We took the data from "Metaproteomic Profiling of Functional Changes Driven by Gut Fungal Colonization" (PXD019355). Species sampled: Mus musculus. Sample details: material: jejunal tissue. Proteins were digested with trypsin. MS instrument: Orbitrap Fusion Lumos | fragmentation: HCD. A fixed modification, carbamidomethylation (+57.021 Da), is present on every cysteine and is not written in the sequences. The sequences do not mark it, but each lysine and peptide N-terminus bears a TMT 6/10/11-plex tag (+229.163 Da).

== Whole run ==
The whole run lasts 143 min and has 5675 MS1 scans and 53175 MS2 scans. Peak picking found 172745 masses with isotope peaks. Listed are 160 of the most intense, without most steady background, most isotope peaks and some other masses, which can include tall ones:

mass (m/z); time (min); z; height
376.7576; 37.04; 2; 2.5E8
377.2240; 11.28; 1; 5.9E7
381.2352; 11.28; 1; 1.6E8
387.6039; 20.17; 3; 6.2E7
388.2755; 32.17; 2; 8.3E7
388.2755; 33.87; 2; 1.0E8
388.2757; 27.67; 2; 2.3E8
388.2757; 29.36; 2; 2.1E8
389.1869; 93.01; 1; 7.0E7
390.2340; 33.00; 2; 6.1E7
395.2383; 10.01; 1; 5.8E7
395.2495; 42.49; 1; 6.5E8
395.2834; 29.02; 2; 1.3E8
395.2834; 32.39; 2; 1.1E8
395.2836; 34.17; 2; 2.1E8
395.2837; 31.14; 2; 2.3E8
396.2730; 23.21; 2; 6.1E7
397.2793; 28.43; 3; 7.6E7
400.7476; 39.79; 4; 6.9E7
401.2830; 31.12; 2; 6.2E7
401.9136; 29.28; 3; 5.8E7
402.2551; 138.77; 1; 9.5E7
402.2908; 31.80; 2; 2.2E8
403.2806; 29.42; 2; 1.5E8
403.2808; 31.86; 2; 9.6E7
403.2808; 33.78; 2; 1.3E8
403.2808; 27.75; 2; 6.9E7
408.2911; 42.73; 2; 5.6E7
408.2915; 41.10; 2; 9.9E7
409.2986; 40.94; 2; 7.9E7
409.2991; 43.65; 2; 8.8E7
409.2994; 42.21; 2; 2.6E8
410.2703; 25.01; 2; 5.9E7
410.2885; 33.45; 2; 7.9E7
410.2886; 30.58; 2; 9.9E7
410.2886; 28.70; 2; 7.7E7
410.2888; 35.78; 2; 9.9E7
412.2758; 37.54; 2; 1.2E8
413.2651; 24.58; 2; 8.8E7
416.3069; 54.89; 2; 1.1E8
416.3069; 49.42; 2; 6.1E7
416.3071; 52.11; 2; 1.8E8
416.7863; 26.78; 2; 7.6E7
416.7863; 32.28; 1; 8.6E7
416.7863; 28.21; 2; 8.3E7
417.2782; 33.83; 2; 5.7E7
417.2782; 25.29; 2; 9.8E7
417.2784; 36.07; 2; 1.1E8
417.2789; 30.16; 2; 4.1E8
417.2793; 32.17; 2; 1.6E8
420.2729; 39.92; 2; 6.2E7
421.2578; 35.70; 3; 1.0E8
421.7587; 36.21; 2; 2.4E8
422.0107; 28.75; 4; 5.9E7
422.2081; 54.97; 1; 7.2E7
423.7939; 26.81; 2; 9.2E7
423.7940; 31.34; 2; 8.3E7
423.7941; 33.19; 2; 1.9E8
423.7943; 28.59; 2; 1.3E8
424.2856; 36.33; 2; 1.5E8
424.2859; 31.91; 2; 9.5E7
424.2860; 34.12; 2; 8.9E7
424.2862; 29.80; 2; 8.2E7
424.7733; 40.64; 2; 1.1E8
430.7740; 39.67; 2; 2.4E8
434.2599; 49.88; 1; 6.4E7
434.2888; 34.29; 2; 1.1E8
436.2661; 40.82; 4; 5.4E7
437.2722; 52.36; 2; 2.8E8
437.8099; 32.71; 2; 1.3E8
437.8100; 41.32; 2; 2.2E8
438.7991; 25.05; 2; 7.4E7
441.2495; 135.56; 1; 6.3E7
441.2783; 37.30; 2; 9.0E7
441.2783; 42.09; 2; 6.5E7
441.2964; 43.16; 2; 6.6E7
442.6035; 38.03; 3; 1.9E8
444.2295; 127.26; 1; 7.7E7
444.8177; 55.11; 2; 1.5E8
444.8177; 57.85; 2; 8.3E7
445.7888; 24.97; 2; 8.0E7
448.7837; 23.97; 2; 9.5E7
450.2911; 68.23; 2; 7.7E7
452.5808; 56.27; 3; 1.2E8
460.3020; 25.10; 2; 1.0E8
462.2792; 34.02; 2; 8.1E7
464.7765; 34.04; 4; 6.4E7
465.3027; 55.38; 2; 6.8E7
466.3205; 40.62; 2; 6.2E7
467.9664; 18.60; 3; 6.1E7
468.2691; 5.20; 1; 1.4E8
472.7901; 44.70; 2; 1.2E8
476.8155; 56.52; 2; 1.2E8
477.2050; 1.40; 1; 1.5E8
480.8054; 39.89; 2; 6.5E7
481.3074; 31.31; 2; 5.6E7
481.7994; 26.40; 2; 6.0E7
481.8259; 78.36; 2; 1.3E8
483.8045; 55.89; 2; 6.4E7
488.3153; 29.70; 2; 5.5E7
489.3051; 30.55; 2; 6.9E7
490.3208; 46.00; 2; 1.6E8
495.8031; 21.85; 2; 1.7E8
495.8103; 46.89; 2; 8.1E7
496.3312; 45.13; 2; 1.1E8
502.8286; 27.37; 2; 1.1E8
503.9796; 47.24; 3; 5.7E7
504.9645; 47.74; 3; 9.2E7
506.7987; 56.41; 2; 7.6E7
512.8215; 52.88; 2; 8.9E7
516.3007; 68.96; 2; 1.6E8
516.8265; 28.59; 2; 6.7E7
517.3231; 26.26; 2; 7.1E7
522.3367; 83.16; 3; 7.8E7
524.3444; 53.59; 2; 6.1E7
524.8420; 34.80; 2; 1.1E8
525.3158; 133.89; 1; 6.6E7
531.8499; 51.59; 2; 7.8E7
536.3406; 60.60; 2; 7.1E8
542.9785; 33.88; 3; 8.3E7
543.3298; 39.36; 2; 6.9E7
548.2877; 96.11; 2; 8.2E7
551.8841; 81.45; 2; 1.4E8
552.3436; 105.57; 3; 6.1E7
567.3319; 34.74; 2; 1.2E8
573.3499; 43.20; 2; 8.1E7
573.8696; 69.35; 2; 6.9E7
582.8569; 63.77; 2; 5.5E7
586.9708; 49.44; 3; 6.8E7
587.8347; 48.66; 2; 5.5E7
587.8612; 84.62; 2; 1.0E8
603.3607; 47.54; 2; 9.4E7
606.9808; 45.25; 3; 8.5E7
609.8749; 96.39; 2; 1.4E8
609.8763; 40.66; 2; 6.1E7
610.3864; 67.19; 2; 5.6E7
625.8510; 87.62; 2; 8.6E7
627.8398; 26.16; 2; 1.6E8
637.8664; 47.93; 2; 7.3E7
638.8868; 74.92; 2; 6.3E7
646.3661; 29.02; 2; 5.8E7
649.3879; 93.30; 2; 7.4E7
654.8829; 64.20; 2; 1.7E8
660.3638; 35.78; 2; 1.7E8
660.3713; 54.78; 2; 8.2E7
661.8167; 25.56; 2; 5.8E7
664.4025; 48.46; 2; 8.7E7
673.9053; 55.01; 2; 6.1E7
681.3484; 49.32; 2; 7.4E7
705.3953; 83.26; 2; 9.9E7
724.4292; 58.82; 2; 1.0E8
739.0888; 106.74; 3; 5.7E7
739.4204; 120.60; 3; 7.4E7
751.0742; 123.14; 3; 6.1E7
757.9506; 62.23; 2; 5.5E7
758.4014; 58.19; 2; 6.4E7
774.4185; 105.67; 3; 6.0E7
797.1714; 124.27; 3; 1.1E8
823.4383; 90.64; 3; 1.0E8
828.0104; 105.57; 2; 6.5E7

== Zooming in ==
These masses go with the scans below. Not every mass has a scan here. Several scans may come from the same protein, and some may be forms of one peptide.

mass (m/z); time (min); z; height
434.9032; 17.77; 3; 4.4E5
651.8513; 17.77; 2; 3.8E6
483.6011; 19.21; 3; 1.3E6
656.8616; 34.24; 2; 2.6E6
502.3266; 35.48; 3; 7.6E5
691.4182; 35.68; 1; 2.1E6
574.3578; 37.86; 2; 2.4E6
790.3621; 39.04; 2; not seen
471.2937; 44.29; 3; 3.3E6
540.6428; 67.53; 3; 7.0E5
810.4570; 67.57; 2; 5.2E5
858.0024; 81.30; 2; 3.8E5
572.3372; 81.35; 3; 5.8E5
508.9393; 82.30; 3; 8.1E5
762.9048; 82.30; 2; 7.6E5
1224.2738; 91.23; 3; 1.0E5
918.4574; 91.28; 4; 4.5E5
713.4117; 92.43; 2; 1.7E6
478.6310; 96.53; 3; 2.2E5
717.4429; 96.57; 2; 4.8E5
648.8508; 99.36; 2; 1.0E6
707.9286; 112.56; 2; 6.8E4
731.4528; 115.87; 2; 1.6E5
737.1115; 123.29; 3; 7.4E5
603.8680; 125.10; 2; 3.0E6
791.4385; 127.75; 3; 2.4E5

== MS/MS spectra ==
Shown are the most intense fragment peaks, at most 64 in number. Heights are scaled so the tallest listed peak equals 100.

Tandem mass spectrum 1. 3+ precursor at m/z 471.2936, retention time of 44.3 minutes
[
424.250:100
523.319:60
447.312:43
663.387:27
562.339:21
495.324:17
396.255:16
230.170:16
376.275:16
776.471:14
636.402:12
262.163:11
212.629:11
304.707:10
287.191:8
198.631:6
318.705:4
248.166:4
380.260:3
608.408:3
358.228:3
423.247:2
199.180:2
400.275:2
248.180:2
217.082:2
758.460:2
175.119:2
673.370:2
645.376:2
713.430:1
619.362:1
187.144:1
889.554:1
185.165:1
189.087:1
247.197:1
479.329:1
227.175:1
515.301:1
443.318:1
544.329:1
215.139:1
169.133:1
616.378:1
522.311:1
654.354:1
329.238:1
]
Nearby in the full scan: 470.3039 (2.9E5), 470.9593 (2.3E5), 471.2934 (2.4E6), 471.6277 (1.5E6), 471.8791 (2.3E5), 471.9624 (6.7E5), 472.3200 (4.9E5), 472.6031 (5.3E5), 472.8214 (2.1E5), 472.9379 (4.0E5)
Proposed sequence: GHVILTDAK (0.99)
From: Unconventional myosin-Ia (Myo1a, O88329)
Marked peaks:
[
424.250:100 (b2)
523.319:60 (b3)
447.312:43 (y2)
663.387:27 (y4)
562.339:21 (y3)
495.324:17 (a3)
396.255:16 (a2)
230.170:16 (cleaved tag)
376.275:16 (y1)
776.471:14 (y5)
636.402:12 (b4)
262.163:11 (b3^2)
212.629:11 (b2^2)
304.707:10 (?)
287.191:8 (b1)
198.631:6 (?)
318.705:4 (b4^2)
248.166:4 (?)
380.260:3 (?)
608.408:3 (a4)
358.228:3 (?)
423.247:2 (?)
199.180:2 (internal-IL-CO)
400.275:2 (?)
248.180:2 (?)
217.082:2 (internal-TD)
758.460:2 (y5-H2O)
175.119:2 (?)
673.370:2 (?)
645.376:2 (y4-H2O)
713.430:1 (?)
619.362:1 (?)
187.144:1 (internal-LT-CO)
889.554:1 (y6)
185.165:1 (?)
189.087:1 (internal-TD-CO)
247.197:1 (?)
479.329:1 (?)
227.175:1 (internal-IL)
515.301:1 (?)
443.318:1 (?)
544.329:1 (y3-H2O)
215.139:1 (internal-LT)
169.133:1 (?)
616.378:1 (?)
522.311:1 (?)
654.354:1 (?)
329.238:1 (?)
]

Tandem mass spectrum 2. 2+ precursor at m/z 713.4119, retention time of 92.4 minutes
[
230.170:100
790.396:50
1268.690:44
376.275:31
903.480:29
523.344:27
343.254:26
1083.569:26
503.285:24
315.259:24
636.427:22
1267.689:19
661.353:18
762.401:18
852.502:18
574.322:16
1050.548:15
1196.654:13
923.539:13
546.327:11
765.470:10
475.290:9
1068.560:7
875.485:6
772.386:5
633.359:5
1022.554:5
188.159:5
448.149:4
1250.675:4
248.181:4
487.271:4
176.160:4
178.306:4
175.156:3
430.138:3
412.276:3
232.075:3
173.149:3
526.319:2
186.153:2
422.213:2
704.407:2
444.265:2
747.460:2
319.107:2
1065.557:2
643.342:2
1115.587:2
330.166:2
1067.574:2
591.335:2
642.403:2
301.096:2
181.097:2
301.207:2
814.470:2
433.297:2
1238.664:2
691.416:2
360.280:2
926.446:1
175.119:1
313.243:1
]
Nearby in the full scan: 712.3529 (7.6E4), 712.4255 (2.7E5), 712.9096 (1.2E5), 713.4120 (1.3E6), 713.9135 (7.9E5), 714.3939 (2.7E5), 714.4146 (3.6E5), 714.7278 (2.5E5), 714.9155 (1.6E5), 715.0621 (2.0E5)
Proposed sequence: LCASELFK (0.99)
From: Unconventional myosin-Ia (Myo1a, O88329)
Marked peaks:
[
230.170:100 (cleaved tag)
790.396:50 (b5)
1268.690:44 (?)
376.275:31 (y1)
903.480:29 (b6)
523.344:27 (y2)
343.254:26 (b1)
1083.569:26 (y7)
503.285:24 (b2)
315.259:24 (a1)
636.427:22 (y3)
1267.689:19 (?)
661.353:18 (b4)
762.401:18 (a5)
852.502:18 (y5)
574.322:16 (b3)
1050.548:15 (b7)
1196.654:13 (?)
923.539:13 (y6)
546.327:11 (a3)
765.470:10 (y4)
475.290:9 (a2)
1068.560:7 (?)
875.485:6 (a6)
772.386:5 (b5-H2O)
633.359:5 (a4)
1022.554:5 (a7)
188.159:5 (?)
448.149:4 (internal-CASE)
1250.675:4 (?)
248.181:4 (?)
487.271:4 (?)
176.160:4 (?)
178.306:4 (?)
175.156:3 (?)
430.138:3 (?)
412.276:3 (?)
232.075:3 (internal-CA)
173.149:3 (?)
526.319:2 (?)
186.153:2 (?)
422.213:2 (?)
704.407:2 (prec-H2O^2)
444.265:2 (?)
747.460:2 (y4-H2O)
319.107:2 (internal-CAS)
1065.557:2 (y7-H2O)
643.342:2 (b4-H2O)
1115.587:2 (?)
330.166:2 (internal-SEL)
1067.574:2 (?)
591.335:2 (?)
642.403:2 (?)
301.096:2 (internal-CAS-H2O)
181.097:2 (?)
301.207:2 (?)
814.470:2 (?)
433.297:2 (?)
1238.664:2 (?)
691.416:2 (?)
360.280:2 (?)
926.446:1 (?)
175.119:1 (?)
313.243:1 (?)
]

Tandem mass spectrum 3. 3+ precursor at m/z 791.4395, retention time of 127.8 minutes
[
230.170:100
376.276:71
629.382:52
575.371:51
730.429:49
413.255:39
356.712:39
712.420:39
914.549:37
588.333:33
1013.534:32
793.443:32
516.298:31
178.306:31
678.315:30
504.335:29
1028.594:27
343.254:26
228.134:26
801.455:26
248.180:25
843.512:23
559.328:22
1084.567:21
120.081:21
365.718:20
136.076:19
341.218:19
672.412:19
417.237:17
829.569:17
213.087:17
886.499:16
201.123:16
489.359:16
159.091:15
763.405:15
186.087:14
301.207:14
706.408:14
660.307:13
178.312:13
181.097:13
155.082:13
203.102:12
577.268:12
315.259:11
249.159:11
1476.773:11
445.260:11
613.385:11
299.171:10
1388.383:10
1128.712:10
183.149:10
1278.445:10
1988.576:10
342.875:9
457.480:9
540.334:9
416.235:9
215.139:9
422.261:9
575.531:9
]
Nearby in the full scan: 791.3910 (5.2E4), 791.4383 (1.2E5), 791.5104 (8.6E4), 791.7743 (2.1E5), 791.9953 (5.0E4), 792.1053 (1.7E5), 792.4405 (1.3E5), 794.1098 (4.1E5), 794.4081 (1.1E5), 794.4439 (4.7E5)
Proposed sequence: SGAALTLANFIYQSMAQK (0.99)
From: Unconventional myosin-Ia (Myo1a, O88329)
Marked peaks:
[
230.170:100 (cleaved tag)
376.276:71 (y1)
629.382:52 (b5)
575.371:51 (y3)
730.429:49 (b6)
413.255:39 (?)
356.712:39 (?)
712.420:39 (b6-H2O)
914.549:37 (b8)
588.333:33 (?)
1013.534:32 (?)
793.443:32 (y5)
516.298:31 (b4)
178.306:31 (?)
678.315:30 (?)
504.335:29 (y2)
1028.594:27 (b9)
343.254:26 (?)
228.134:26 (?)
801.455:26 (?)
248.180:25 (?)
843.512:23 (b7)
559.328:22 (?)
1084.567:21 (y7)
120.081:21 (Imm-F)
365.718:20 (?)
136.076:19 (Imm-Y)
341.218:19 (?)
672.412:19 (?)
417.237:17 (?)
829.569:17 (?)
213.087:17 (?)
886.499:16 (?)
201.123:16 (?)
489.359:16 (?)
159.091:15 (?)
763.405:15 (?)
186.087:14 (?)
301.207:14 (?)
706.408:14 (y4)
660.307:13 (?)
178.312:13 (?)
181.097:13 (?)
155.082:13 (?)
203.102:12 (?)
577.268:12 (?)
315.259:11 (?)
249.159:11 (?)
1476.773:11 (?)
445.260:11 (b3)
613.385:11 (?)
299.171:10 (internal-LAN)
1388.383:10 (?)
1128.712:10 (?)
183.149:10 (?)
1278.445:10 (?)
1988.576:10 (?)
342.875:9 (?)
457.480:9 (?)
540.334:9 (?)
416.235:9 (?)
215.139:9 (?)
422.261:9 (?)
575.531:9 (?)
]

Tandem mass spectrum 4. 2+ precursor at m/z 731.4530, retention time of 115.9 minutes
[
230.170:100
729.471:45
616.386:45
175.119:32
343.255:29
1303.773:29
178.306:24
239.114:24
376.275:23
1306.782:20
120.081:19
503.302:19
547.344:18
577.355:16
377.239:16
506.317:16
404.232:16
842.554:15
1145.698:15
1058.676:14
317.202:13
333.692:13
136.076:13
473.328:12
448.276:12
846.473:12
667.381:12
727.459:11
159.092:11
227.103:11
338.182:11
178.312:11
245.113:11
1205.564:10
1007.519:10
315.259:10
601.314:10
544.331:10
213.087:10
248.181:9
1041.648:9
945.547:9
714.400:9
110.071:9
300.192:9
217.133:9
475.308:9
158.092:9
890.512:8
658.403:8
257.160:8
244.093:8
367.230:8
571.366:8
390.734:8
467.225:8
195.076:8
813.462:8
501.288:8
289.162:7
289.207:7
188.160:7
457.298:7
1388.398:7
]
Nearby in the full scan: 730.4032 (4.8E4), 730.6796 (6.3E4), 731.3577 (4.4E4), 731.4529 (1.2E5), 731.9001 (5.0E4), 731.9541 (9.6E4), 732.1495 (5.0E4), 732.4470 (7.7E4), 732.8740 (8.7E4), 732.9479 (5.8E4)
Proposed sequence: SSVLLIQAFVR (0.99)
From: Unconventional myosin-Ia (Myo1a, O88329)
Marked peaks:
[
230.170:100 (cleaved tag)
729.471:45 (b5)
616.386:45 (b4)
175.119:32 (y1)
343.255:29 (?)
1303.773:29 (?)
178.306:24 (?)
239.114:24 (?)
376.275:23 (?)
1306.782:20 (?)
120.081:19 (Imm-F)
503.302:19 (b3)
547.344:18 (?)
577.355:16 (?)
377.239:16 (?)
506.317:16 (?)
404.232:16 (b2)
842.554:15 (b6)
1145.698:15 (y10)
1058.676:14 (y9)
317.202:13 (b1)
333.692:13 (?)
136.076:13 (?)
473.328:12 (?)
448.276:12 (?)
846.473:12 (?)
667.381:12 (?)
727.459:11 (?)
159.092:11 (?)
227.103:11 (?)
338.182:11 (?)
178.312:11 (?)
245.113:11 (?)
1205.564:10 (?)
1007.519:10 (?)
315.259:10 (?)
601.314:10 (?)
544.331:10 (?)
213.087:10 (?)
248.181:9 (?)
1041.648:9 (b8)
945.547:9 (?)
714.400:9 (?)
110.071:9 (?)
300.192:9 (internal-SVL)
217.133:9 (?)
475.308:9 (a3)
158.092:9 (y1-NH3)
890.512:8 (?)
658.403:8 (?)
257.160:8 (y2-NH3)
244.093:8 (?)
367.230:8 (?)
571.366:8 (?)
390.734:8 (?)
467.225:8 (?)
195.076:8 (?)
813.462:8 (?)
501.288:8 (?)
289.162:7 (?)
289.207:7 (a1)
188.160:7 (?)
457.298:7 (?)
1388.398:7 (?)
]

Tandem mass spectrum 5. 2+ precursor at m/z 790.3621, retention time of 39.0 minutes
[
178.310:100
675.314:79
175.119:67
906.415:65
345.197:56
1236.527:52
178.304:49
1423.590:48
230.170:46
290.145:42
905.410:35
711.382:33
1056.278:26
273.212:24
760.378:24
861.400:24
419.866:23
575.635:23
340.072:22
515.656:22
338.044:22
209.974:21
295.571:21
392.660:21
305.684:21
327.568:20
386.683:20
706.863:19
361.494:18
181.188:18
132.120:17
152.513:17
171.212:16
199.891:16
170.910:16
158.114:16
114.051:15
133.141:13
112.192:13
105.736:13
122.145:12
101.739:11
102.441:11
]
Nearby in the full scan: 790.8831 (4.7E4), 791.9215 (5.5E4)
Proposed sequence: no peptide assigned

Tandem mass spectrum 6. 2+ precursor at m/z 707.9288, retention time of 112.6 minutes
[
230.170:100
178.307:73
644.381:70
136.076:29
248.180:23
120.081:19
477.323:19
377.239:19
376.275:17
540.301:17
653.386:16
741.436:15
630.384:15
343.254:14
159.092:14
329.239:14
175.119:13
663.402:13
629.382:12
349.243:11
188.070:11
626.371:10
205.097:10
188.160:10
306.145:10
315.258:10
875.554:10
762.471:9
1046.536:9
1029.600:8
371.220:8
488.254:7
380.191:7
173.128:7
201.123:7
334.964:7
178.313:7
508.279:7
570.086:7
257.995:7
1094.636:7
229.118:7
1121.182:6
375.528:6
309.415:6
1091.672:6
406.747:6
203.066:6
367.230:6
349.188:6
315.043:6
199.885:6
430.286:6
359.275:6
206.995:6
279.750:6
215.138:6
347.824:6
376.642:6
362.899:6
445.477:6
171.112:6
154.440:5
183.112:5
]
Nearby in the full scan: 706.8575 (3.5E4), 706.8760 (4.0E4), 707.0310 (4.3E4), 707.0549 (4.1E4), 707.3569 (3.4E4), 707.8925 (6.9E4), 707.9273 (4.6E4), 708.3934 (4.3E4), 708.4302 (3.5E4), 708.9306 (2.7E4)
Proposed sequence: FYIVWTK (0.99)
From: Immunity-related GTPase family M protein 1 (Irgm1, Q60766)
Marked peaks:
[
230.170:100 (cleaved tag)
178.307:73 (?)
644.381:70 (?)
136.076:29 (Imm-Y)
248.180:23 (?)
120.081:19 (Imm-F)
477.323:19 (y2)
377.239:19 (b1)
376.275:17 (y1)
540.301:17 (b2)
653.386:16 (b3)
741.436:15 (?)
630.384:15 (?)
343.254:14 (?)
159.092:14 (Imm-W)
329.239:14 (?)
175.119:13 (?)
663.402:13 (y3)
629.382:12 (?)
349.243:11 (a1)
188.070:11 (?)
626.371:10 (?)
205.097:10 (?)
188.160:10 (?)
306.145:10 (?)
315.258:10 (?)
875.554:10 (y5)
762.471:9 (y4)
1046.536:9 (?)
1029.600:8 (?)
371.220:8 (?)
488.254:7 (?)
380.191:7 (?)
173.128:7 (?)
201.123:7 (?)
334.964:7 (?)
178.313:7 (?)
508.279:7 (?)
570.086:7 (?)
257.995:7 (?)
1094.636:7 (?)
229.118:7 (?)
1121.182:6 (?)
375.528:6 (?)
309.415:6 (?)
1091.672:6 (?)
406.747:6 (?)
203.066:6 (?)
367.230:6 (?)
349.188:6 (?)
315.043:6 (?)
199.885:6 (?)
430.286:6 (?)
359.275:6 (?)
206.995:6 (?)
279.750:6 (?)
215.138:6 (?)
347.824:6 (?)
376.642:6 (?)
362.899:6 (?)
445.477:6 (?)
171.112:6 (?)
154.440:5 (?)
183.112:5 (?)
]

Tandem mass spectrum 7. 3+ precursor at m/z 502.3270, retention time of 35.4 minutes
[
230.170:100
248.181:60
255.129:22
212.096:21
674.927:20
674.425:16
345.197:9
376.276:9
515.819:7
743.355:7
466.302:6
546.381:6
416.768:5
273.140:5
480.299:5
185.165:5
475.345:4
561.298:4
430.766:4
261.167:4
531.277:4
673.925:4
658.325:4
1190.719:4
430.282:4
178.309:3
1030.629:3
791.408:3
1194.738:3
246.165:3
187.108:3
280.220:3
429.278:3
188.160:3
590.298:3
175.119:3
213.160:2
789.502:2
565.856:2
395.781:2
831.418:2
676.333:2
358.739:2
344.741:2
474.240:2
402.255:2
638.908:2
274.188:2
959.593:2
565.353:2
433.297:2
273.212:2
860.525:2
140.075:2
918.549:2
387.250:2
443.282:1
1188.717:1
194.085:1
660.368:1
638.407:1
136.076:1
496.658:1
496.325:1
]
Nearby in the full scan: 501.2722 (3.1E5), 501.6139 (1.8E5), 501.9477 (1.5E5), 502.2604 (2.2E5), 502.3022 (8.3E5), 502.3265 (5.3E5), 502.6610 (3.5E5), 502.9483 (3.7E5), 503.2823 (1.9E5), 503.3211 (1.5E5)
Proposed sequence: KEGSVAVK (0.90)
From: Unconventional myosin-Ia (Myo1a, O88329)
Marked peaks:
[
230.170:100 (cleaved tag)
248.181:60 (?)
255.129:22 (?)
212.096:21 (?)
674.927:20 (?)
674.425:16 (?)
345.197:9 (?)
376.276:9 (y1)
515.819:7 (b6^2)
743.355:7 (?)
466.302:6 (?)
546.381:6 (y3)
416.768:5 (?)
273.140:5 (?)
480.299:5 (b5^2)
185.165:5 (?)
475.345:4 (y2)
561.298:4 (?)
430.766:4 (b4^2)
261.167:4 (?)
531.277:4 (?)
673.925:4 (?)
658.325:4 (?)
1190.719:4 (?)
430.282:4 (?)
178.309:3 (?)
1030.629:3 (b6)
791.408:3 (?)
1194.738:3 (?)
246.165:3 (?)
187.108:3 (?)
280.220:3 (?)
429.278:3 (?)
188.160:3 (?)
590.298:3 (?)
175.119:3 (?)
213.160:2 (?)
789.502:2 (y6)
565.856:2 (b7^2+i)
395.781:2 (?)
831.418:2 (?)
676.333:2 (?)
358.739:2 (b2^2)
344.741:2 (?)
474.240:2 (?)
402.255:2 (?)
638.908:2 (?)
274.188:2 (?)
959.593:2 (b5)
565.353:2 (b7^2)
433.297:2 (?)
273.212:2 (?)
860.525:2 (b4)
140.075:2 (?)
918.549:2 (y7)
387.250:2 (b3^2)
443.282:1 (?)
1188.717:1 (?)
194.085:1 (?)
660.368:1 (?)
638.407:1 (?)
136.076:1 (?)
496.658:1 (prec-H2O^3+i)
496.325:1 (prec-H2O^3)
]

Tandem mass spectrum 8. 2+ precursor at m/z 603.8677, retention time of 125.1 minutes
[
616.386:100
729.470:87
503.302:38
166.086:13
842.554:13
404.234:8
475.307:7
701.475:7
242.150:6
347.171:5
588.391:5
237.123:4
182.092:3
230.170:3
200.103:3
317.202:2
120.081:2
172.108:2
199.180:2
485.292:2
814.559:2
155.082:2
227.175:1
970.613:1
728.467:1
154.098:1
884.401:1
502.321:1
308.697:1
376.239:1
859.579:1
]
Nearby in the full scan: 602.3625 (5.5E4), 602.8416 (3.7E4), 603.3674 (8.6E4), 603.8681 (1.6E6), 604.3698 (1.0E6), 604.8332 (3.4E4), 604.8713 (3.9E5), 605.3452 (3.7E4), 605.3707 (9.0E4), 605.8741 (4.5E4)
Relative to scan 4, this peptide measures about 255.17 Da lighter. Recurring here: scan 4's b1, b2, b3, b4, b5 and b6.
Proposed sequence: SSVLLIQAF (0.99)
From: Unconventional myosin-Ia (Myo1a, O88329)
Marked peaks:
[
616.386:100 (b4)
729.470:87 (b5)
503.302:38 (b3)
166.086:13 (y1)
842.554:13 (b6)
404.234:8 (b2)
475.307:7 (a3)
701.475:7 (a5)
242.150:6 (internal-IQ)
347.171:5 (y3-H2O)
588.391:5 (a4)
237.123:4 (y2)
182.092:3 (?)
230.170:3 (cleaved tag)
200.103:3 (internal-QA)
317.202:2 (b1)
120.081:2 (Imm-F)
172.108:2 (internal-QA-CO)
199.180:2 (internal-LL-CO)
485.292:2 (b3-H2O)
814.559:2 (a6)
155.082:2 (?)
227.175:1 (internal-LL)
970.613:1 (b7)
728.467:1 (?)
154.098:1 (?)
884.401:1 (?)
502.321:1 (?)
308.697:1 (?)
376.239:1 (a2)
859.579:1 (?)
]

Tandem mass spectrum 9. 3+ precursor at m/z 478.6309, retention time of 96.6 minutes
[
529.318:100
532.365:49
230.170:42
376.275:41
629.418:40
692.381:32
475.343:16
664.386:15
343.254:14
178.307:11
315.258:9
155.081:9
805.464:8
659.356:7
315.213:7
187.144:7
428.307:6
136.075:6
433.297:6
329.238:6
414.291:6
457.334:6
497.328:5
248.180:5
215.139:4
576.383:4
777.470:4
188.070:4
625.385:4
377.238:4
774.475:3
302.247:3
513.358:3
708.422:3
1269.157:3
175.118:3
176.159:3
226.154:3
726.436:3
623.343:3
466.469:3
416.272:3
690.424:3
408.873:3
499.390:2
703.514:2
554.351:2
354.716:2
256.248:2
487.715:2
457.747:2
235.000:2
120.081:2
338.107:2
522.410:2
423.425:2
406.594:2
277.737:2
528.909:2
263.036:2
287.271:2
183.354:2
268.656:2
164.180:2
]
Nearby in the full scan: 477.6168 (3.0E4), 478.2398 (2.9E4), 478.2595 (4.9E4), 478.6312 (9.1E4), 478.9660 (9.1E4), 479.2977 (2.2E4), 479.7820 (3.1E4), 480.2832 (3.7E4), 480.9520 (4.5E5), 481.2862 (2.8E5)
Proposed sequence: IADYLPGVK (0.99)
From: Monocarboxylate transporter 10 (Slc16a10, Q3U9N9)
Marked peaks:
[
529.318:100 (b3)
532.365:49 (y3)
230.170:42 (cleaved tag)
376.275:41 (y1)
629.418:40 (y4)
692.381:32 (b4)
475.343:16 (y2)
664.386:15 (a4)
343.254:14 (b1)
178.307:11 (?)
315.258:9 (a1)
155.081:9 (internal-PG)
805.464:8 (b5)
659.356:7 (?)
315.213:7 (y4^2)
187.144:7 (?)
428.307:6 (?)
136.075:6 (Imm-Y)
433.297:6 (?)
329.238:6 (?)
414.291:6 (b2)
457.334:6 (y2-H2O)
497.328:5 (?)
248.180:5 (?)
215.139:4 (?)
576.383:4 (?)
777.470:4 (a5)
188.070:4 (?)
625.385:4 (?)
377.238:4 (?)
774.475:3 (?)
302.247:3 (?)
513.358:3 (?)
708.422:3 (?)
1269.157:3 (?)
175.118:3 (?)
176.159:3 (?)
226.154:3 (?)
726.436:3 (?)
623.343:3 (?)
466.469:3 (?)
416.272:3 (?)
690.424:3 (?)
408.873:3 (?)
499.390:2 (?)
703.514:2 (?)
554.351:2 (?)
354.716:2 (?)
256.248:2 (?)
487.715:2 (?)
457.747:2 (?)
235.000:2 (?)
120.081:2 (?)
338.107:2 (?)
522.410:2 (?)
423.425:2 (?)
406.594:2 (?)
277.737:2 (?)
528.909:2 (?)
263.036:2 (?)
287.271:2 (?)
183.354:2 (?)
268.656:2 (?)
164.180:2 (?)
]

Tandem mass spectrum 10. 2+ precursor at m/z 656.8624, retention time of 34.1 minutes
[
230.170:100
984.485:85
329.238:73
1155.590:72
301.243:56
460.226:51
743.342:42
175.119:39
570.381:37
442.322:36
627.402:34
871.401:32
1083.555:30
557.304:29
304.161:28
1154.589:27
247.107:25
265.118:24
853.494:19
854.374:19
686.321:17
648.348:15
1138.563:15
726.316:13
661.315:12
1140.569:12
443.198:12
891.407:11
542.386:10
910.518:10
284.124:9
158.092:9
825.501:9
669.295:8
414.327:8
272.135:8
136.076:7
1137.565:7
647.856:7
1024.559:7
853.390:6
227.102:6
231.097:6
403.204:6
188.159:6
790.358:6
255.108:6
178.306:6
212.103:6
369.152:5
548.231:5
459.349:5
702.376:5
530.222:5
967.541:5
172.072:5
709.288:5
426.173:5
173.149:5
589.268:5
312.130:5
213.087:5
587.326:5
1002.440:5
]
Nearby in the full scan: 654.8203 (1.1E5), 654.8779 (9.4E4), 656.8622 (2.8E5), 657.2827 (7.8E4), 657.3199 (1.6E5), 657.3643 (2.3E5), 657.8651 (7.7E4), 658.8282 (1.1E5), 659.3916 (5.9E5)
Proposed sequence: VIQGPEGGGNR (0.99)
From: Unconventional myosin-Ia (Myo1a, O88329)
Marked peaks:
[
230.170:100 (cleaved tag)
984.485:85 (y10)
329.238:73 (b1)
1155.590:72 (?)
301.243:56 (a1)
460.226:51 (y5)
743.342:42 (y8)
175.119:39 (y1)
570.381:37 (b3)
442.322:36 (b2)
627.402:34 (b4)
871.401:32 (y9)
1083.555:30 (?)
557.304:29 (?)
304.161:28 (?)
1154.589:27 (?)
247.107:25 (?)
265.118:24 (?)
853.494:19 (b6)
854.374:19 (y9-NH3)
686.321:17 (y7)
648.348:15 (prec-NH3^2)
1138.563:15 (?)
726.316:13 (y8-NH3)
661.315:12 (?)
1140.569:12 (?)
443.198:12 (y5-NH3)
891.407:11 (?)
542.386:10 (a3)
910.518:10 (b7)
284.124:9 (internal-GPE)
158.092:9 (y1-NH3)
825.501:9 (a6)
669.295:8 (y7-NH3)
414.327:8 (a2)
272.135:8 (y2-NH3)
136.076:7 (?)
1137.565:7 (?)
647.856:7 (prec-H2O^2)
1024.559:7 (b9)
853.390:6 (y9-H2O)
227.102:6 (internal-PE)
231.097:6 (?)
403.204:6 (y4)
188.159:6 (?)
790.358:6 (?)
255.108:6 (?)
178.306:6 (?)
212.103:6 (?)
369.152:5 (?)
548.231:5 (?)
459.349:5 (?)
702.376:5 (?)
530.222:5 (?)
967.541:5 (b8)
172.072:5 (internal-GN)
709.288:5 (?)
426.173:5 (?)
173.149:5 (?)
589.268:5 (y6)
312.130:5 (?)
213.087:5 (?)
587.326:5 (?)
1002.440:5 (?)
]

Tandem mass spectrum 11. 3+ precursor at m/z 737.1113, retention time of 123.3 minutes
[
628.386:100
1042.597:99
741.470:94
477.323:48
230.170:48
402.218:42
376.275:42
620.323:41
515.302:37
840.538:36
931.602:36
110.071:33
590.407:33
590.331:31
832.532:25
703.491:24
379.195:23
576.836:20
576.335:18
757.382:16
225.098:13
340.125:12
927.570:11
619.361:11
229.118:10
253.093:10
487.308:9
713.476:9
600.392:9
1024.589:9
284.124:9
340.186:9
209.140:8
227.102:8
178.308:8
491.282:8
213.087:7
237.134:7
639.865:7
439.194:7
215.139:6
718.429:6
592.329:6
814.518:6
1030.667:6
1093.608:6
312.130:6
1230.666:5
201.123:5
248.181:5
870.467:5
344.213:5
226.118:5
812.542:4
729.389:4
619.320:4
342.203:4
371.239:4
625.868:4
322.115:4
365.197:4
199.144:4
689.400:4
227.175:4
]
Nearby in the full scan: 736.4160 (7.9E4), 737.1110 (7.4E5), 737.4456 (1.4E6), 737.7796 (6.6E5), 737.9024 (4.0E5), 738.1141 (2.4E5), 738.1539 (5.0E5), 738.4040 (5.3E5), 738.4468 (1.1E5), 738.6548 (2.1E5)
Proposed sequence: GDILLVSDHVVELLTK (0.99)
From: Unconventional myosin-Ia (Myo1a, O88329)
Marked peaks:
[
628.386:100 (b4)
1042.597:99 (b8)
741.470:94 (b5)
477.323:48 (y2)
230.170:48 (cleaved tag)
402.218:42 (b2)
376.275:42 (y1)
620.323:41 (?)
515.302:37 (b3)
840.538:36 (b6)
931.602:36 (y6)
110.071:33 (Imm-H)
590.407:33 (y3)
590.331:31 (b9^2)
832.532:25 (y5)
703.491:24 (y4)
379.195:23 (?)
576.836:20 (?)
576.335:18 (?)
757.382:16 (?)
225.098:13 (internal-DH-CO)
340.125:12 (internal-SDH)
927.570:11 (b7)
619.361:11 (?)
229.118:10 (internal-DI)
253.093:10 (internal-DH)
487.308:9 (a3)
713.476:9 (a5)
600.392:9 (a4)
1024.589:9 (b8-H2O)
284.124:9 (?)
340.186:9 (?)
209.140:8 (internal-HV-CO)
227.102:8 (?)
178.308:8 (?)
491.282:8 (?)
213.087:7 (?)
237.134:7 (internal-HV)
639.865:7 (b10^2)
439.194:7 (internal-VSDH)
215.139:6 (internal-LT)
718.429:6 (?)
592.329:6 (?)
814.518:6 (y5-H2O)
1030.667:6 (y7)
1093.608:6 (?)
312.130:6 (?)
1230.666:5 (?)
201.123:5 (internal-DI-CO)
248.181:5 (?)
870.467:5 (?)
344.213:5 (?)
226.118:5 (?)
812.542:4 (a6)
729.389:4 (?)
619.320:4 (?)
342.203:4 (internal-DIL)
371.239:4 (?)
625.868:4 (?)
322.115:4 (internal-SDH-H2O)
365.197:4 (?)
199.144:4 (internal-VV)
689.400:4 (b11^2)
227.175:4 (internal-IL)
]
Likely co-fragmented peptide: NFEHLIPDAPELIHDFLVNEK [z=4] - b2 491.282, y3 619.361, b3 620.323, y4 718.429, b4 757.382, b5 870.467, y7 1093.608, y8 1230.666

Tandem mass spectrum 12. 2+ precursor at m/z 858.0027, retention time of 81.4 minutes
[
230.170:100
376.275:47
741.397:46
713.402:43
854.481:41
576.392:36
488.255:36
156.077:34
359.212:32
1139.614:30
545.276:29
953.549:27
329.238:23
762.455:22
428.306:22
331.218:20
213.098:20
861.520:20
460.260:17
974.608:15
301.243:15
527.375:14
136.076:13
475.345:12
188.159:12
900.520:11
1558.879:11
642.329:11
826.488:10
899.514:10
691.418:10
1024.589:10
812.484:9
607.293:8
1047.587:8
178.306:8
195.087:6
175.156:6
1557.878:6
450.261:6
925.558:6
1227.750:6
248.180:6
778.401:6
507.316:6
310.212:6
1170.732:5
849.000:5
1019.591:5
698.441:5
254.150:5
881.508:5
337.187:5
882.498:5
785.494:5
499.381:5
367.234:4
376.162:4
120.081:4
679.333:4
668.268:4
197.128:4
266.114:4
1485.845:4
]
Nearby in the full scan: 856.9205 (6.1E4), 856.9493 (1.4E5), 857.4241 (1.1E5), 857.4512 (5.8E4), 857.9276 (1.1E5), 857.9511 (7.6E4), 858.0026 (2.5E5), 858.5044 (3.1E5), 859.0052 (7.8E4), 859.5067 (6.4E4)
Proposed sequence: EEGPVLVADTVK (0.99)
From: Unconventional myosin-Ia (Myo1a, O88329)
Marked peaks:
[
230.170:100 (cleaved tag)
376.275:47 (y1)
741.397:46 (b5)
713.402:43 (a5)
854.481:41 (b6)
576.392:36 (y3)
488.255:36 (b2)
156.077:34 (?)
359.212:32 (b1)
1139.614:30 (b9)
545.276:29 (b3)
953.549:27 (b7)
329.238:23 (?)
762.455:22 (y5)
428.306:22 (?)
331.218:20 (a1)
213.098:20 (?)
861.520:20 (y6)
460.260:17 (a2)
974.608:15 (y7)
301.243:15 (?)
527.375:14 (?)
136.076:13 (?)
475.345:12 (y2)
188.159:12 (?)
900.520:11 (?)
1558.879:11 (?)
642.329:11 (b4)
826.488:10 (a6)
899.514:10 (?)
691.418:10 (y4)
1024.589:10 (b8)
812.484:9 (?)
607.293:8 (?)
1047.587:8 (?)
178.306:8 (?)
195.087:6 (?)
175.156:6 (?)
1557.878:6 (?)
450.261:6 (?)
925.558:6 (a7)
1227.750:6 (y10)
248.180:6 (?)
778.401:6 (?)
507.316:6 (?)
310.212:6 (internal-PVL)
1170.732:5 (y9)
849.000:5 (prec-H2O^2)
1019.591:5 (?)
698.441:5 (?)
254.150:5 (internal-GPV)
881.508:5 (?)
337.187:5 (?)
882.498:5 (?)
785.494:5 (?)
499.381:5 (?)
367.234:4 (internal-GPVL)
376.162:4 (?)
120.081:4 (?)
679.333:4 (?)
668.268:4 (?)
197.128:4 (internal-PV)
266.114:4 (?)
1485.845:4 (?)
]

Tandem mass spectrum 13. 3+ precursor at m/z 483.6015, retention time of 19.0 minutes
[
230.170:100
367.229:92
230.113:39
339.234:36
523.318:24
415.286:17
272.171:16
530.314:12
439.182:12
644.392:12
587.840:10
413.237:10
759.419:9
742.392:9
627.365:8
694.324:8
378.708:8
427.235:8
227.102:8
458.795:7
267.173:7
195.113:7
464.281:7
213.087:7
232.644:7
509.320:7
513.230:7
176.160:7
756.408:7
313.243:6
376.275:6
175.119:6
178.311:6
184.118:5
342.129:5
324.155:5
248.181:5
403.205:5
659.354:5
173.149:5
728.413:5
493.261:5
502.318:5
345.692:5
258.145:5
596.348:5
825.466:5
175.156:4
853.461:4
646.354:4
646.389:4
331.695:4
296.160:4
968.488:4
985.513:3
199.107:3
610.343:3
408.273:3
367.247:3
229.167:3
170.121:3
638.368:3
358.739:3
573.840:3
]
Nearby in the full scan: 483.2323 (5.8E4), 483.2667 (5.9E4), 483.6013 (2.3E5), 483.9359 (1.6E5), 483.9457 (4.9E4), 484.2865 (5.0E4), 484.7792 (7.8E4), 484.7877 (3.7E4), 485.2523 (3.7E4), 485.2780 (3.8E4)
Proposed sequence: unassigned

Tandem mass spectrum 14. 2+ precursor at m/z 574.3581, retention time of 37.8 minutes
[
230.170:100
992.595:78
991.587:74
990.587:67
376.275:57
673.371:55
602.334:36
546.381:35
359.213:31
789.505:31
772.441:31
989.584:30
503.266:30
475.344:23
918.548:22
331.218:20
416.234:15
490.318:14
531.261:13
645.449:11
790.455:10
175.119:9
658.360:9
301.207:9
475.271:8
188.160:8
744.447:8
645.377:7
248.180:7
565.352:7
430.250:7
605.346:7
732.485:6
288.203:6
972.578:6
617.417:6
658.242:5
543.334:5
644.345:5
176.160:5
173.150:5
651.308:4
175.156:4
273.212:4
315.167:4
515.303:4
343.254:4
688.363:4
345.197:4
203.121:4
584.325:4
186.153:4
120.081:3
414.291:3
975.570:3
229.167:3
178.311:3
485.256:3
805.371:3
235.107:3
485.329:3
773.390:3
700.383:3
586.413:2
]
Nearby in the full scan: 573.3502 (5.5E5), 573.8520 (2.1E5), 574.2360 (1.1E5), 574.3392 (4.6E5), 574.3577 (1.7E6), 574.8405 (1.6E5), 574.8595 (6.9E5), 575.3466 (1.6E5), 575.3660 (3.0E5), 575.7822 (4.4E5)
Against scan 7, this peptide measures about 357.26 Da lighter. Recurring here: scan 7's y1, y2, y3 and y6. Shifted by that mass: scan 7's b4 to 503.266 (b3 here), b5 to 602.334 (b4 here), b6 to 673.371 (b5 here).
Proposed sequence: EGSVAVK (0.99)
From: Unconventional myosin-Ia (Myo1a, O88329)
Marked peaks:
[
230.170:100 (cleaved tag)
992.595:78 (?)
991.587:74 (?)
990.587:67 (?)
376.275:57 (y1)
673.371:55 (b5)
602.334:36 (b4)
546.381:35 (y3)
359.213:31 (b1)
789.505:31 (y6)
772.441:31 (b6)
989.584:30 (?)
503.266:30 (b3)
475.344:23 (y2)
918.548:22 (?)
331.218:20 (a1)
416.234:15 (b2)
490.318:14 (?)
531.261:13 (?)
645.449:11 (y4)
790.455:10 (?)
175.119:9 (?)
658.360:9 (?)
301.207:9 (?)
475.271:8 (a3)
188.160:8 (?)
744.447:8 (a6)
645.377:7 (a5)
248.180:7 (?)
565.352:7 (prec-H2O^2)
430.250:7 (?)
605.346:7 (?)
732.485:6 (y5)
288.203:6 (?)
972.578:6 (?)
617.417:6 (?)
658.242:5 (?)
543.334:5 (?)
644.345:5 (?)
176.160:5 (?)
173.150:5 (?)
651.308:4 (?)
175.156:4 (?)
273.212:4 (?)
315.167:4 (internal-GSVA)
515.303:4 (?)
343.254:4 (?)
688.363:4 (?)
345.197:4 (?)
203.121:4 (?)
584.325:4 (b4-H2O)
186.153:4 (?)
120.081:3 (?)
414.291:3 (?)
975.570:3 (?)
229.167:3 (?)
178.311:3 (?)
485.256:3 (b3-H2O)
805.371:3 (?)
235.107:3 (?)
485.329:3 (?)
773.390:3 (?)
700.383:3 (?)
586.413:2 (?)
]

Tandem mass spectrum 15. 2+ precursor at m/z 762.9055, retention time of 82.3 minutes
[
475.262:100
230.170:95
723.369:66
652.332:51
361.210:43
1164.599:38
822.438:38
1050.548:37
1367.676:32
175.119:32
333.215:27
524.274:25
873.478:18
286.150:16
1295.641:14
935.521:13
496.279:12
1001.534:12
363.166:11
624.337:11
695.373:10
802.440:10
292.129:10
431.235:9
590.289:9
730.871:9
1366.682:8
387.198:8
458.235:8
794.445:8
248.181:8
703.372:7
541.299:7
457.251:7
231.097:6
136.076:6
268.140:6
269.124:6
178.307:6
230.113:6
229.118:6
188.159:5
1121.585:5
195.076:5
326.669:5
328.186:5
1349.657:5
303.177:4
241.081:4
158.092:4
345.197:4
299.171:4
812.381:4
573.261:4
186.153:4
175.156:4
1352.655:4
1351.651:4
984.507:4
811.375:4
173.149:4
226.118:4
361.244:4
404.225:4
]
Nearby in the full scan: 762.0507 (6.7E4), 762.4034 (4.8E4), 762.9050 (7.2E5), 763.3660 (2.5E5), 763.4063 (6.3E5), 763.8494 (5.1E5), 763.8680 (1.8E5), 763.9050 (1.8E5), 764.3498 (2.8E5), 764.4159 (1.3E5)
Proposed sequence: MYQAVLDATQR (0.99)
From: Unconventional myosin-Ia (Myo1a, O88329)
Marked peaks:
[
475.262:100 (y4)
230.170:95 (cleaved tag)
723.369:66 (b4)
652.332:51 (b3)
361.210:43 (b1)
1164.599:38 (y10)
822.438:38 (b5)
1050.548:37 (b7)
1367.676:32 (?)
175.119:32 (y1)
333.215:27 (a1)
524.274:25 (b2)
873.478:18 (y8)
286.150:16 (y2-NH3)
1295.641:14 (?)
935.521:13 (b6)
496.279:12 (a2)
1001.534:12 (y9)
363.166:11 (internal-YQA)
624.337:11 (a3)
695.373:10 (a4)
802.440:10 (y7)
292.129:10 (internal-YQ)
431.235:9 (?)
590.289:9 (y5)
730.871:9 (?)
1366.682:8 (?)
387.198:8 (y3-NH3)
458.235:8 (y4-NH3)
794.445:8 (a5)
248.181:8 (?)
703.372:7 (y6)
541.299:7 (?)
457.251:7 (y4-H2O)
231.097:6 (?)
136.076:6 (Imm-Y)
268.140:6 (?)
269.124:6 (?)
178.307:6 (?)
230.113:6 (internal-TQ)
229.118:6 (internal-LD)
188.159:5 (?)
1121.585:5 (b8)
195.076:5 (?)
326.669:5 (?)
328.186:5 (internal-VLD)
1349.657:5 (?)
303.177:4 (y2)
241.081:4 (?)
158.092:4 (y1-NH3)
345.197:4 (?)
299.171:4 (internal-QAV)
812.381:4 (?)
573.261:4 (y5-NH3)
186.153:4 (?)
175.156:4 (?)
1352.655:4 (?)
1351.651:4 (?)
984.507:4 (y9-NH3)
811.375:4 (?)
173.149:4 (?)
226.118:4 (?)
361.244:4 (?)
404.225:4 (y3)
]

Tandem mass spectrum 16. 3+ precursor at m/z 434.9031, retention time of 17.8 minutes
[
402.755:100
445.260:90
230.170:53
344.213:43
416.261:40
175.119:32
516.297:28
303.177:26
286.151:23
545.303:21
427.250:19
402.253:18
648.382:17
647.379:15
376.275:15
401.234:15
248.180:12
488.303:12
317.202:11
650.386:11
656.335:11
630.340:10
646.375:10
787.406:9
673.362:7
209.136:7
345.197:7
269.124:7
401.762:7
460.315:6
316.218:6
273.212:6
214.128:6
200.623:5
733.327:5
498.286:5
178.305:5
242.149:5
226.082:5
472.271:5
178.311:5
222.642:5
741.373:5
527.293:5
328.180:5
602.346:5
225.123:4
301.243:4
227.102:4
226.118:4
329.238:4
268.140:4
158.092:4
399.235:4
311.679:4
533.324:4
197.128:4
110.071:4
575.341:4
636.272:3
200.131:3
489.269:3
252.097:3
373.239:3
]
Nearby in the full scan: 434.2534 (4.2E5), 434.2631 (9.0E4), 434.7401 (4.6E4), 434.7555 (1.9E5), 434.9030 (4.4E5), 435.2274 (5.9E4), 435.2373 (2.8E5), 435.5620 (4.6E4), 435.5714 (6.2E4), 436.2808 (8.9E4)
Proposed sequence: NTANQELQR (0.99)
From: Unconventional myosin-Ia (Myo1a, O88329)
Marked peaks:
[
402.755:100 (?)
445.260:90 (b2)
230.170:53 (cleaved tag)
344.213:43 (b1)
416.261:40 (y3)
175.119:32 (y1)
516.297:28 (b3)
303.177:26 (y2)
286.151:23 (y2-NH3)
545.303:21 (y4)
427.250:19 (b2-H2O)
402.253:18 (?)
648.382:17 (?)
647.379:15 (?)
376.275:15 (?)
401.234:15 (?)
248.180:12 (?)
488.303:12 (a3)
317.202:11 (?)
650.386:11 (?)
656.335:11 (y5-NH3)
630.340:10 (b4)
646.375:10 (?)
787.406:9 (y6)
673.362:7 (y5)
209.136:7 (?)
345.197:7 (?)
269.124:7 (?)
401.762:7 (?)
460.315:6 (?)
316.218:6 (a1)
273.212:6 (?)
214.128:6 (?)
200.623:5 (?)
733.327:5 (?)
498.286:5 (b3-H2O)
178.305:5 (?)
242.149:5 (internal-LQ)
226.082:5 (?)
472.271:5 (?)
178.311:5 (?)
222.642:5 (?)
741.373:5 (b5-NH3)
527.293:5 (y4-H2O)
328.180:5 (y5-H2O^2)
602.346:5 (a4)
225.123:4 (?)
301.243:4 (?)
227.102:4 (?)
226.118:4 (?)
329.238:4 (?)
268.140:4 (?)
158.092:4 (y1-NH3)
399.235:4 (y3-NH3)
311.679:4 (?)
533.324:4 (?)
197.128:4 (?)
110.071:4 (?)
575.341:4 (?)
636.272:3 (?)
200.131:3 (?)
489.269:3 (?)
252.097:3 (?)
373.239:3 (?)
]

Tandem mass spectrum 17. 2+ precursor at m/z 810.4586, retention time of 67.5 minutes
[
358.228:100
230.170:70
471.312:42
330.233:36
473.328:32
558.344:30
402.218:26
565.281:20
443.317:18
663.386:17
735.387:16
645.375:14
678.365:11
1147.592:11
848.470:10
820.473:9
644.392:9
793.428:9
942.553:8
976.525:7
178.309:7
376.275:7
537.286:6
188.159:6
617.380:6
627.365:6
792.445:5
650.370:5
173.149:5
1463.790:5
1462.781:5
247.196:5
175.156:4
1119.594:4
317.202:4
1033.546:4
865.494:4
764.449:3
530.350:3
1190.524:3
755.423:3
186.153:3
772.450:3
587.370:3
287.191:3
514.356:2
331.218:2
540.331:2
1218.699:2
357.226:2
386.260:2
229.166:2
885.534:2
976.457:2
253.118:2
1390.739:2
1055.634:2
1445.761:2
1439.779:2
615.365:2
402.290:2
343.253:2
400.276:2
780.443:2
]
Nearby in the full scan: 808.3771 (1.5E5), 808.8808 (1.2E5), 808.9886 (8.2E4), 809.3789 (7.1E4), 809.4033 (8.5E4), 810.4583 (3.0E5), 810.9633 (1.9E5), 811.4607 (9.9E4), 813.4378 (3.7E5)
Proposed sequence: GDYIGLQGNPK (0.99)
From: Unconventional myosin-Ia (Myo1a, O88329)
Marked peaks:
[
358.228:100 (?)
230.170:70 (cleaved tag)
471.312:42 (?)
330.233:36 (?)
473.328:32 (y2)
558.344:30 (?)
402.218:26 (b2)
565.281:20 (b3)
443.317:18 (?)
663.386:17 (?)
735.387:16 (b5)
645.375:14 (?)
678.365:11 (b4)
1147.592:11 (b9)
848.470:10 (b6)
820.473:9 (a6)
644.392:9 (y4)
793.428:9 (?)
942.553:8 (y7)
976.525:7 (b7)
178.309:7 (?)
376.275:7 (y1)
537.286:6 (a3)
188.159:6 (?)
617.380:6 (?)
627.365:6 (y4-NH3)
792.445:5 (?)
650.370:5 (a4)
173.149:5 (?)
1463.790:5 (?)
1462.781:5 (?)
247.196:5 (?)
175.156:4 (?)
1119.594:4 (a9)
317.202:4 (?)
1033.546:4 (b8)
865.494:4 (?)
764.449:3 (?)
530.350:3 (?)
1190.524:3 (?)
755.423:3 (y5-NH3)
186.153:3 (?)
772.450:3 (y5)
587.370:3 (y3)
287.191:3 (b1)
514.356:2 (?)
331.218:2 (?)
540.331:2 (?)
1218.699:2 (y9)
357.226:2 (?)
386.260:2 (?)
229.166:2 (?)
885.534:2 (y6)
976.457:2 (?)
253.118:2 (?)
1390.739:2 (?)
1055.634:2 (y8)
1445.761:2 (?)
1439.779:2 (?)
615.365:2 (?)
402.290:2 (?)
343.253:2 (?)
400.276:2 (?)
780.443:2 (?)
]

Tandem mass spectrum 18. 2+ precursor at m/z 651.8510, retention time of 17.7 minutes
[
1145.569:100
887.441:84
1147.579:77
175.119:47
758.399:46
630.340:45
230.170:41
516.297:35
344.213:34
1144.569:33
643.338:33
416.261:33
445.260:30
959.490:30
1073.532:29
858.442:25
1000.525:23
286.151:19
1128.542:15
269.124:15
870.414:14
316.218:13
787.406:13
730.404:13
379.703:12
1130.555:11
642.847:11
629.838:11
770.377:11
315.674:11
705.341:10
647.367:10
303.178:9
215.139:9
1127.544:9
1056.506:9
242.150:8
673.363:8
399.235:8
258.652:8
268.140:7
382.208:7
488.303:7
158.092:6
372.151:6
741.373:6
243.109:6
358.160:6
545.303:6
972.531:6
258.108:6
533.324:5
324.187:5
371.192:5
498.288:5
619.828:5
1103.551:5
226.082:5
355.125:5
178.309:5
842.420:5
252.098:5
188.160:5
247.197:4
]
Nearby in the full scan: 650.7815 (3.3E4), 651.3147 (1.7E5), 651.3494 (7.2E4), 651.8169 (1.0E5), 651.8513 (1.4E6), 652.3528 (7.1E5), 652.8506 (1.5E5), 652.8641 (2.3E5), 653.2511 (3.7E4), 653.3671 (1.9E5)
The same neutral mass as scan 16, in a different charge state and at about the same time. Shared peaks include scan 16's b3, b4, y1, y2, y3, y4, y5 and y6.
Proposed sequence: NTANQELQR (0.99)
From: Unconventional myosin-Ia (Myo1a, O88329)
Marked peaks:
[
1145.569:100 (?)
887.441:84 (b6)
1147.579:77 (?)
175.119:47 (y1)
758.399:46 (b5)
630.340:45 (b4)
230.170:41 (cleaved tag)
516.297:35 (b3)
344.213:34 (b1)
1144.569:33 (?)
643.338:33 (prec-NH3^2)
416.261:33 (y3)
445.260:30 (b2)
959.490:30 (y8)
1073.532:29 (?)
858.442:25 (y7)
1000.525:23 (b7)
286.151:19 (y2-NH3)
1128.542:15 (?)
269.124:15 (?)
870.414:14 (b6-NH3)
316.218:13 (a1)
787.406:13 (y6)
730.404:13 (a5)
379.703:12 (?)
1130.555:11 (?)
642.847:11 (prec-H2O^2)
629.838:11 (?)
770.377:11 (y6-NH3)
315.674:11 (?)
705.341:10 (?)
647.367:10 (?)
303.178:9 (y2)
215.139:9 (?)
1127.544:9 (?)
1056.506:9 (?)
242.150:8 (internal-LQ)
673.363:8 (y5)
399.235:8 (y3-NH3)
258.652:8 (?)
268.140:7 (?)
382.208:7 (?)
488.303:7 (a3)
158.092:6 (y1-NH3)
372.151:6 (internal-NQE)
741.373:6 (b5-NH3)
243.109:6 (internal-NQ)
358.160:6 (?)
545.303:6 (y4)
972.531:6 (a7)
258.108:6 (internal-QE)
533.324:5 (?)
324.187:5 (?)
371.192:5 (internal-QEL)
498.288:5 (b3-H2O)
619.828:5 (?)
1103.551:5 (?)
226.082:5 (?)
355.125:5 (?)
178.309:5 (?)
842.420:5 (?)
252.098:5 (?)
188.160:5 (?)
247.197:4 (?)
]

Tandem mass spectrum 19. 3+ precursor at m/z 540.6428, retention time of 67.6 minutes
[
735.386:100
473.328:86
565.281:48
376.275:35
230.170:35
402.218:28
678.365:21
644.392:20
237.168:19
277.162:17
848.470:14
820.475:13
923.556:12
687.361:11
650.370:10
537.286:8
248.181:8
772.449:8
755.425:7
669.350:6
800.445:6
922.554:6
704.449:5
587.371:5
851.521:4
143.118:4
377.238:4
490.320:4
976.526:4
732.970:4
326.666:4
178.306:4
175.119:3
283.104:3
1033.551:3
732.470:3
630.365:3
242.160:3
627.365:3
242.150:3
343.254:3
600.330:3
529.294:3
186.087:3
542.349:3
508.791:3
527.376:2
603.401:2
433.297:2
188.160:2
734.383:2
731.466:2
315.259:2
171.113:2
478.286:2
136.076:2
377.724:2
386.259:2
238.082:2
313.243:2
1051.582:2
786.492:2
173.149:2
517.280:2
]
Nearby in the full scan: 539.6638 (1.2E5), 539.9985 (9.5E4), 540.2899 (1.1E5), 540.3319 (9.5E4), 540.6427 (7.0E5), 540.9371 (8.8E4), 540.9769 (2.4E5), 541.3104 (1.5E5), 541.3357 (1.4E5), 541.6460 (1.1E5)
Same neutral mass as scan 17, at another charge and at about the same time. Recurring here: that scan's b6, b7, b8, y1, y2, y3, y4 and y5.
Proposed sequence: GDYIGLQGNPK (0.99)
From: Unconventional myosin-Ia (Myo1a, O88329)
Marked peaks:
[
735.386:100 (b5)
473.328:86 (y2)
565.281:48 (b3)
376.275:35 (y1)
230.170:35 (cleaved tag)
402.218:28 (b2)
678.365:21 (b4)
644.392:20 (y4)
237.168:19 (y2^2)
277.162:17 (?)
848.470:14 (b6)
820.475:13 (a6)
923.556:12 (?)
687.361:11 (?)
650.370:10 (a4)
537.286:8 (a3)
248.181:8 (?)
772.449:8 (y5)
755.425:7 (y5-NH3)
669.350:6 (?)
800.445:6 (?)
922.554:6 (?)
704.449:5 (?)
587.371:5 (y3)
851.521:4 (?)
143.118:4 (internal-IG-CO)
377.238:4 (?)
490.320:4 (?)
976.526:4 (b7)
732.970:4 (?)
326.666:4 (?)
178.306:4 (?)
175.119:3 (?)
283.104:3 (?)
1033.551:3 (b8)
732.470:3 (?)
630.365:3 (?)
242.160:3 (?)
627.365:3 (y4-NH3)
242.150:3 (internal-LQ)
343.254:3 (?)
600.330:3 (?)
529.294:3 (?)
186.087:3 (internal-QG)
542.349:3 (?)
508.791:3 (?)
527.376:2 (?)
603.401:2 (?)
433.297:2 (?)
188.160:2 (?)
734.383:2 (?)
731.466:2 (?)
315.259:2 (?)
171.113:2 (internal-IG)
478.286:2 (?)
136.076:2 (Imm-Y)
377.724:2 (?)
386.259:2 (?)
238.082:2 (?)
313.243:2 (?)
1051.582:2 (?)
786.492:2 (?)
173.149:2 (?)
517.280:2 (?)
]

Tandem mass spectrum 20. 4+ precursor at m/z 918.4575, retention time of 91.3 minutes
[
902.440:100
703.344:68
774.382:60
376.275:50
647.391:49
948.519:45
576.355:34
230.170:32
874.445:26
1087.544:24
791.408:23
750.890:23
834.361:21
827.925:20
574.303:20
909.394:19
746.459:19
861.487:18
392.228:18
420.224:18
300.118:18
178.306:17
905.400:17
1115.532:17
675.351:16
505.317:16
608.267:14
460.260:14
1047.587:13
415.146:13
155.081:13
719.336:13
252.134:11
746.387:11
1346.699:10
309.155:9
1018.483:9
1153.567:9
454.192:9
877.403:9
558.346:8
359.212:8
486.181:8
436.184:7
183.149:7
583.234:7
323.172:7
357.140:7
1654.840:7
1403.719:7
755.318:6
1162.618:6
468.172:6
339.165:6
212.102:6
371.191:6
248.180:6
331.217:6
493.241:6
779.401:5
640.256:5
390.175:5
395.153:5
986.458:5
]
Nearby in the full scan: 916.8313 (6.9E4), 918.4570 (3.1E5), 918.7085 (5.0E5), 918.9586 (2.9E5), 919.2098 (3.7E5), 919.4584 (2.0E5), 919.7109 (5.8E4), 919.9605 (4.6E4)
Proposed sequence: ETNEAQPPGPAPSDDAPLPGPGPSDVSDVAAEK (0.99)
From: Monocarboxylate transporter 10 (Slc16a10, Q3U9N9)
Marked peaks:
[
902.440:100 (b6)
703.344:68 (b4)
774.382:60 (b5)
376.275:50 (y1)
647.391:49 (y4)
948.519:45 (y7)
576.355:34 (y3)
230.170:32 (cleaved tag)
874.445:26 (a6)
1087.544:24 (?)
791.408:23 (?)
750.890:23 (y13^2)
834.361:21 (?)
827.925:20 (y15^2)
574.303:20 (b3)
909.394:19 (?)
746.459:19 (y5)
861.487:18 (y6)
392.228:18 (?)
420.224:18 (internal-PPGPA)
300.118:18 (internal-PSD)
178.306:17 (?)
905.400:17 (?)
1115.532:17 (?)
675.351:16 (a4)
505.317:16 (y2)
608.267:14 (?)
460.260:14 (b2)
1047.587:13 (y8)
415.146:13 (internal-PSDD)
155.081:13 (internal-PG)
719.336:13 (?)
252.134:11 (internal-PPG)
746.387:11 (a5)
1346.699:10 (y11)
309.155:9 (internal-PGPG)
1018.483:9 (?)
1153.567:9 (b9)
454.192:9 (internal-PGPSD)
877.403:9 (?)
558.346:8 (y3-H2O)
359.212:8 (b1)
486.181:8 (internal-PSDDA)
436.184:7 (?)
183.149:7 (?)
583.234:7 (internal-PAPSDD)
323.172:7 (internal-QPP)
357.140:7 (internal-GPSD)
1654.840:7 (y15)
1403.719:7 (y12)
755.318:6 (?)
1162.618:6 (y9)
468.172:6 (?)
339.165:6 (internal-PGPS)
212.102:6 (internal-GPG)
371.191:6 (internal-VAAE)
248.180:6 (?)
331.217:6 (a1)
493.241:6 (internal-PGPGPS)
779.401:5 (y14^2)
640.256:5 (?)
390.175:5 (?)
395.153:5 (?)
986.458:5 (?)
]

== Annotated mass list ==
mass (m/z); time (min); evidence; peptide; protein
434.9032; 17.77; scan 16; NTANQELQR; Myo1a
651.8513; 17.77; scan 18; NTANQELQR; Myo1a
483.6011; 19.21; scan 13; unknown; -
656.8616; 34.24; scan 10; VIQGPEGGGNR; Myo1a
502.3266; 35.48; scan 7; KEGSVAVK; Myo1a
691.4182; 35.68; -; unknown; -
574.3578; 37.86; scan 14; EGSVAVK; Myo1a
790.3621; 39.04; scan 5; unknown; -
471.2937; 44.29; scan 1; GHVILTDAK; Myo1a
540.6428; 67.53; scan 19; GDYIGLQGNPK; Myo1a
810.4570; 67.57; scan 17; GDYIGLQGNPK; Myo1a
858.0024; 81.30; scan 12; EEGPVLVADTVK; Myo1a
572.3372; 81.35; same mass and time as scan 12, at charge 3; EEGPVLVADTVK; Myo1a
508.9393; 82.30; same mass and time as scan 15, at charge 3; MYQAVLDATQR; Myo1a
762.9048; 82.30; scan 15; MYQAVLDATQR; Myo1a
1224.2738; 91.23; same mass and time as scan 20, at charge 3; ETNEAQPPGPAPSDDAPLPGPGPSDVSDVAAEK; Slc16a10
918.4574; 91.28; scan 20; ETNEAQPPGPAPSDDAPLPGPGPSDVSDVAAEK; Slc16a10
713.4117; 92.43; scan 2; LCASELFK; Myo1a
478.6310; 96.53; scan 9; IADYLPGVK; Slc16a10
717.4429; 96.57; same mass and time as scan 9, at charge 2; IADYLPGVK; Slc16a10
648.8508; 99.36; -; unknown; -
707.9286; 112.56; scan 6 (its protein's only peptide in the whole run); FYIVWTK; Irgm1 (rests on one peptide)
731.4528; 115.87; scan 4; SSVLLIQAFVR; Myo1a
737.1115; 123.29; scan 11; GDILLVSDHVVELLTK; Myo1a
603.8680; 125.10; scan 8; SSVLLIQAF; Myo1a
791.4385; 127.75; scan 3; SGAALTLANFIYQSMAQK; Myo1a

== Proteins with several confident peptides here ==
- Scans 1, 2, 3, 4, 7, 8, 10, 11, 12, 14, 15, 16, 17, 18 and 19: 13 peptides of Unconventional myosin-Ia (Myo1a, O88329). These scans cover residues 745-755, 769-786, 814-822, 848-855, 871-881, 889-900, 919-927, 967-993 and 1008-1026 of its 1043 residues.
- Scans 9 and 20: 2 peptides of Monocarboxylate transporter 10 (Slc16a10, Q3U9N9). These scans cover residues 13-45 and 346-354 of its 512 residues.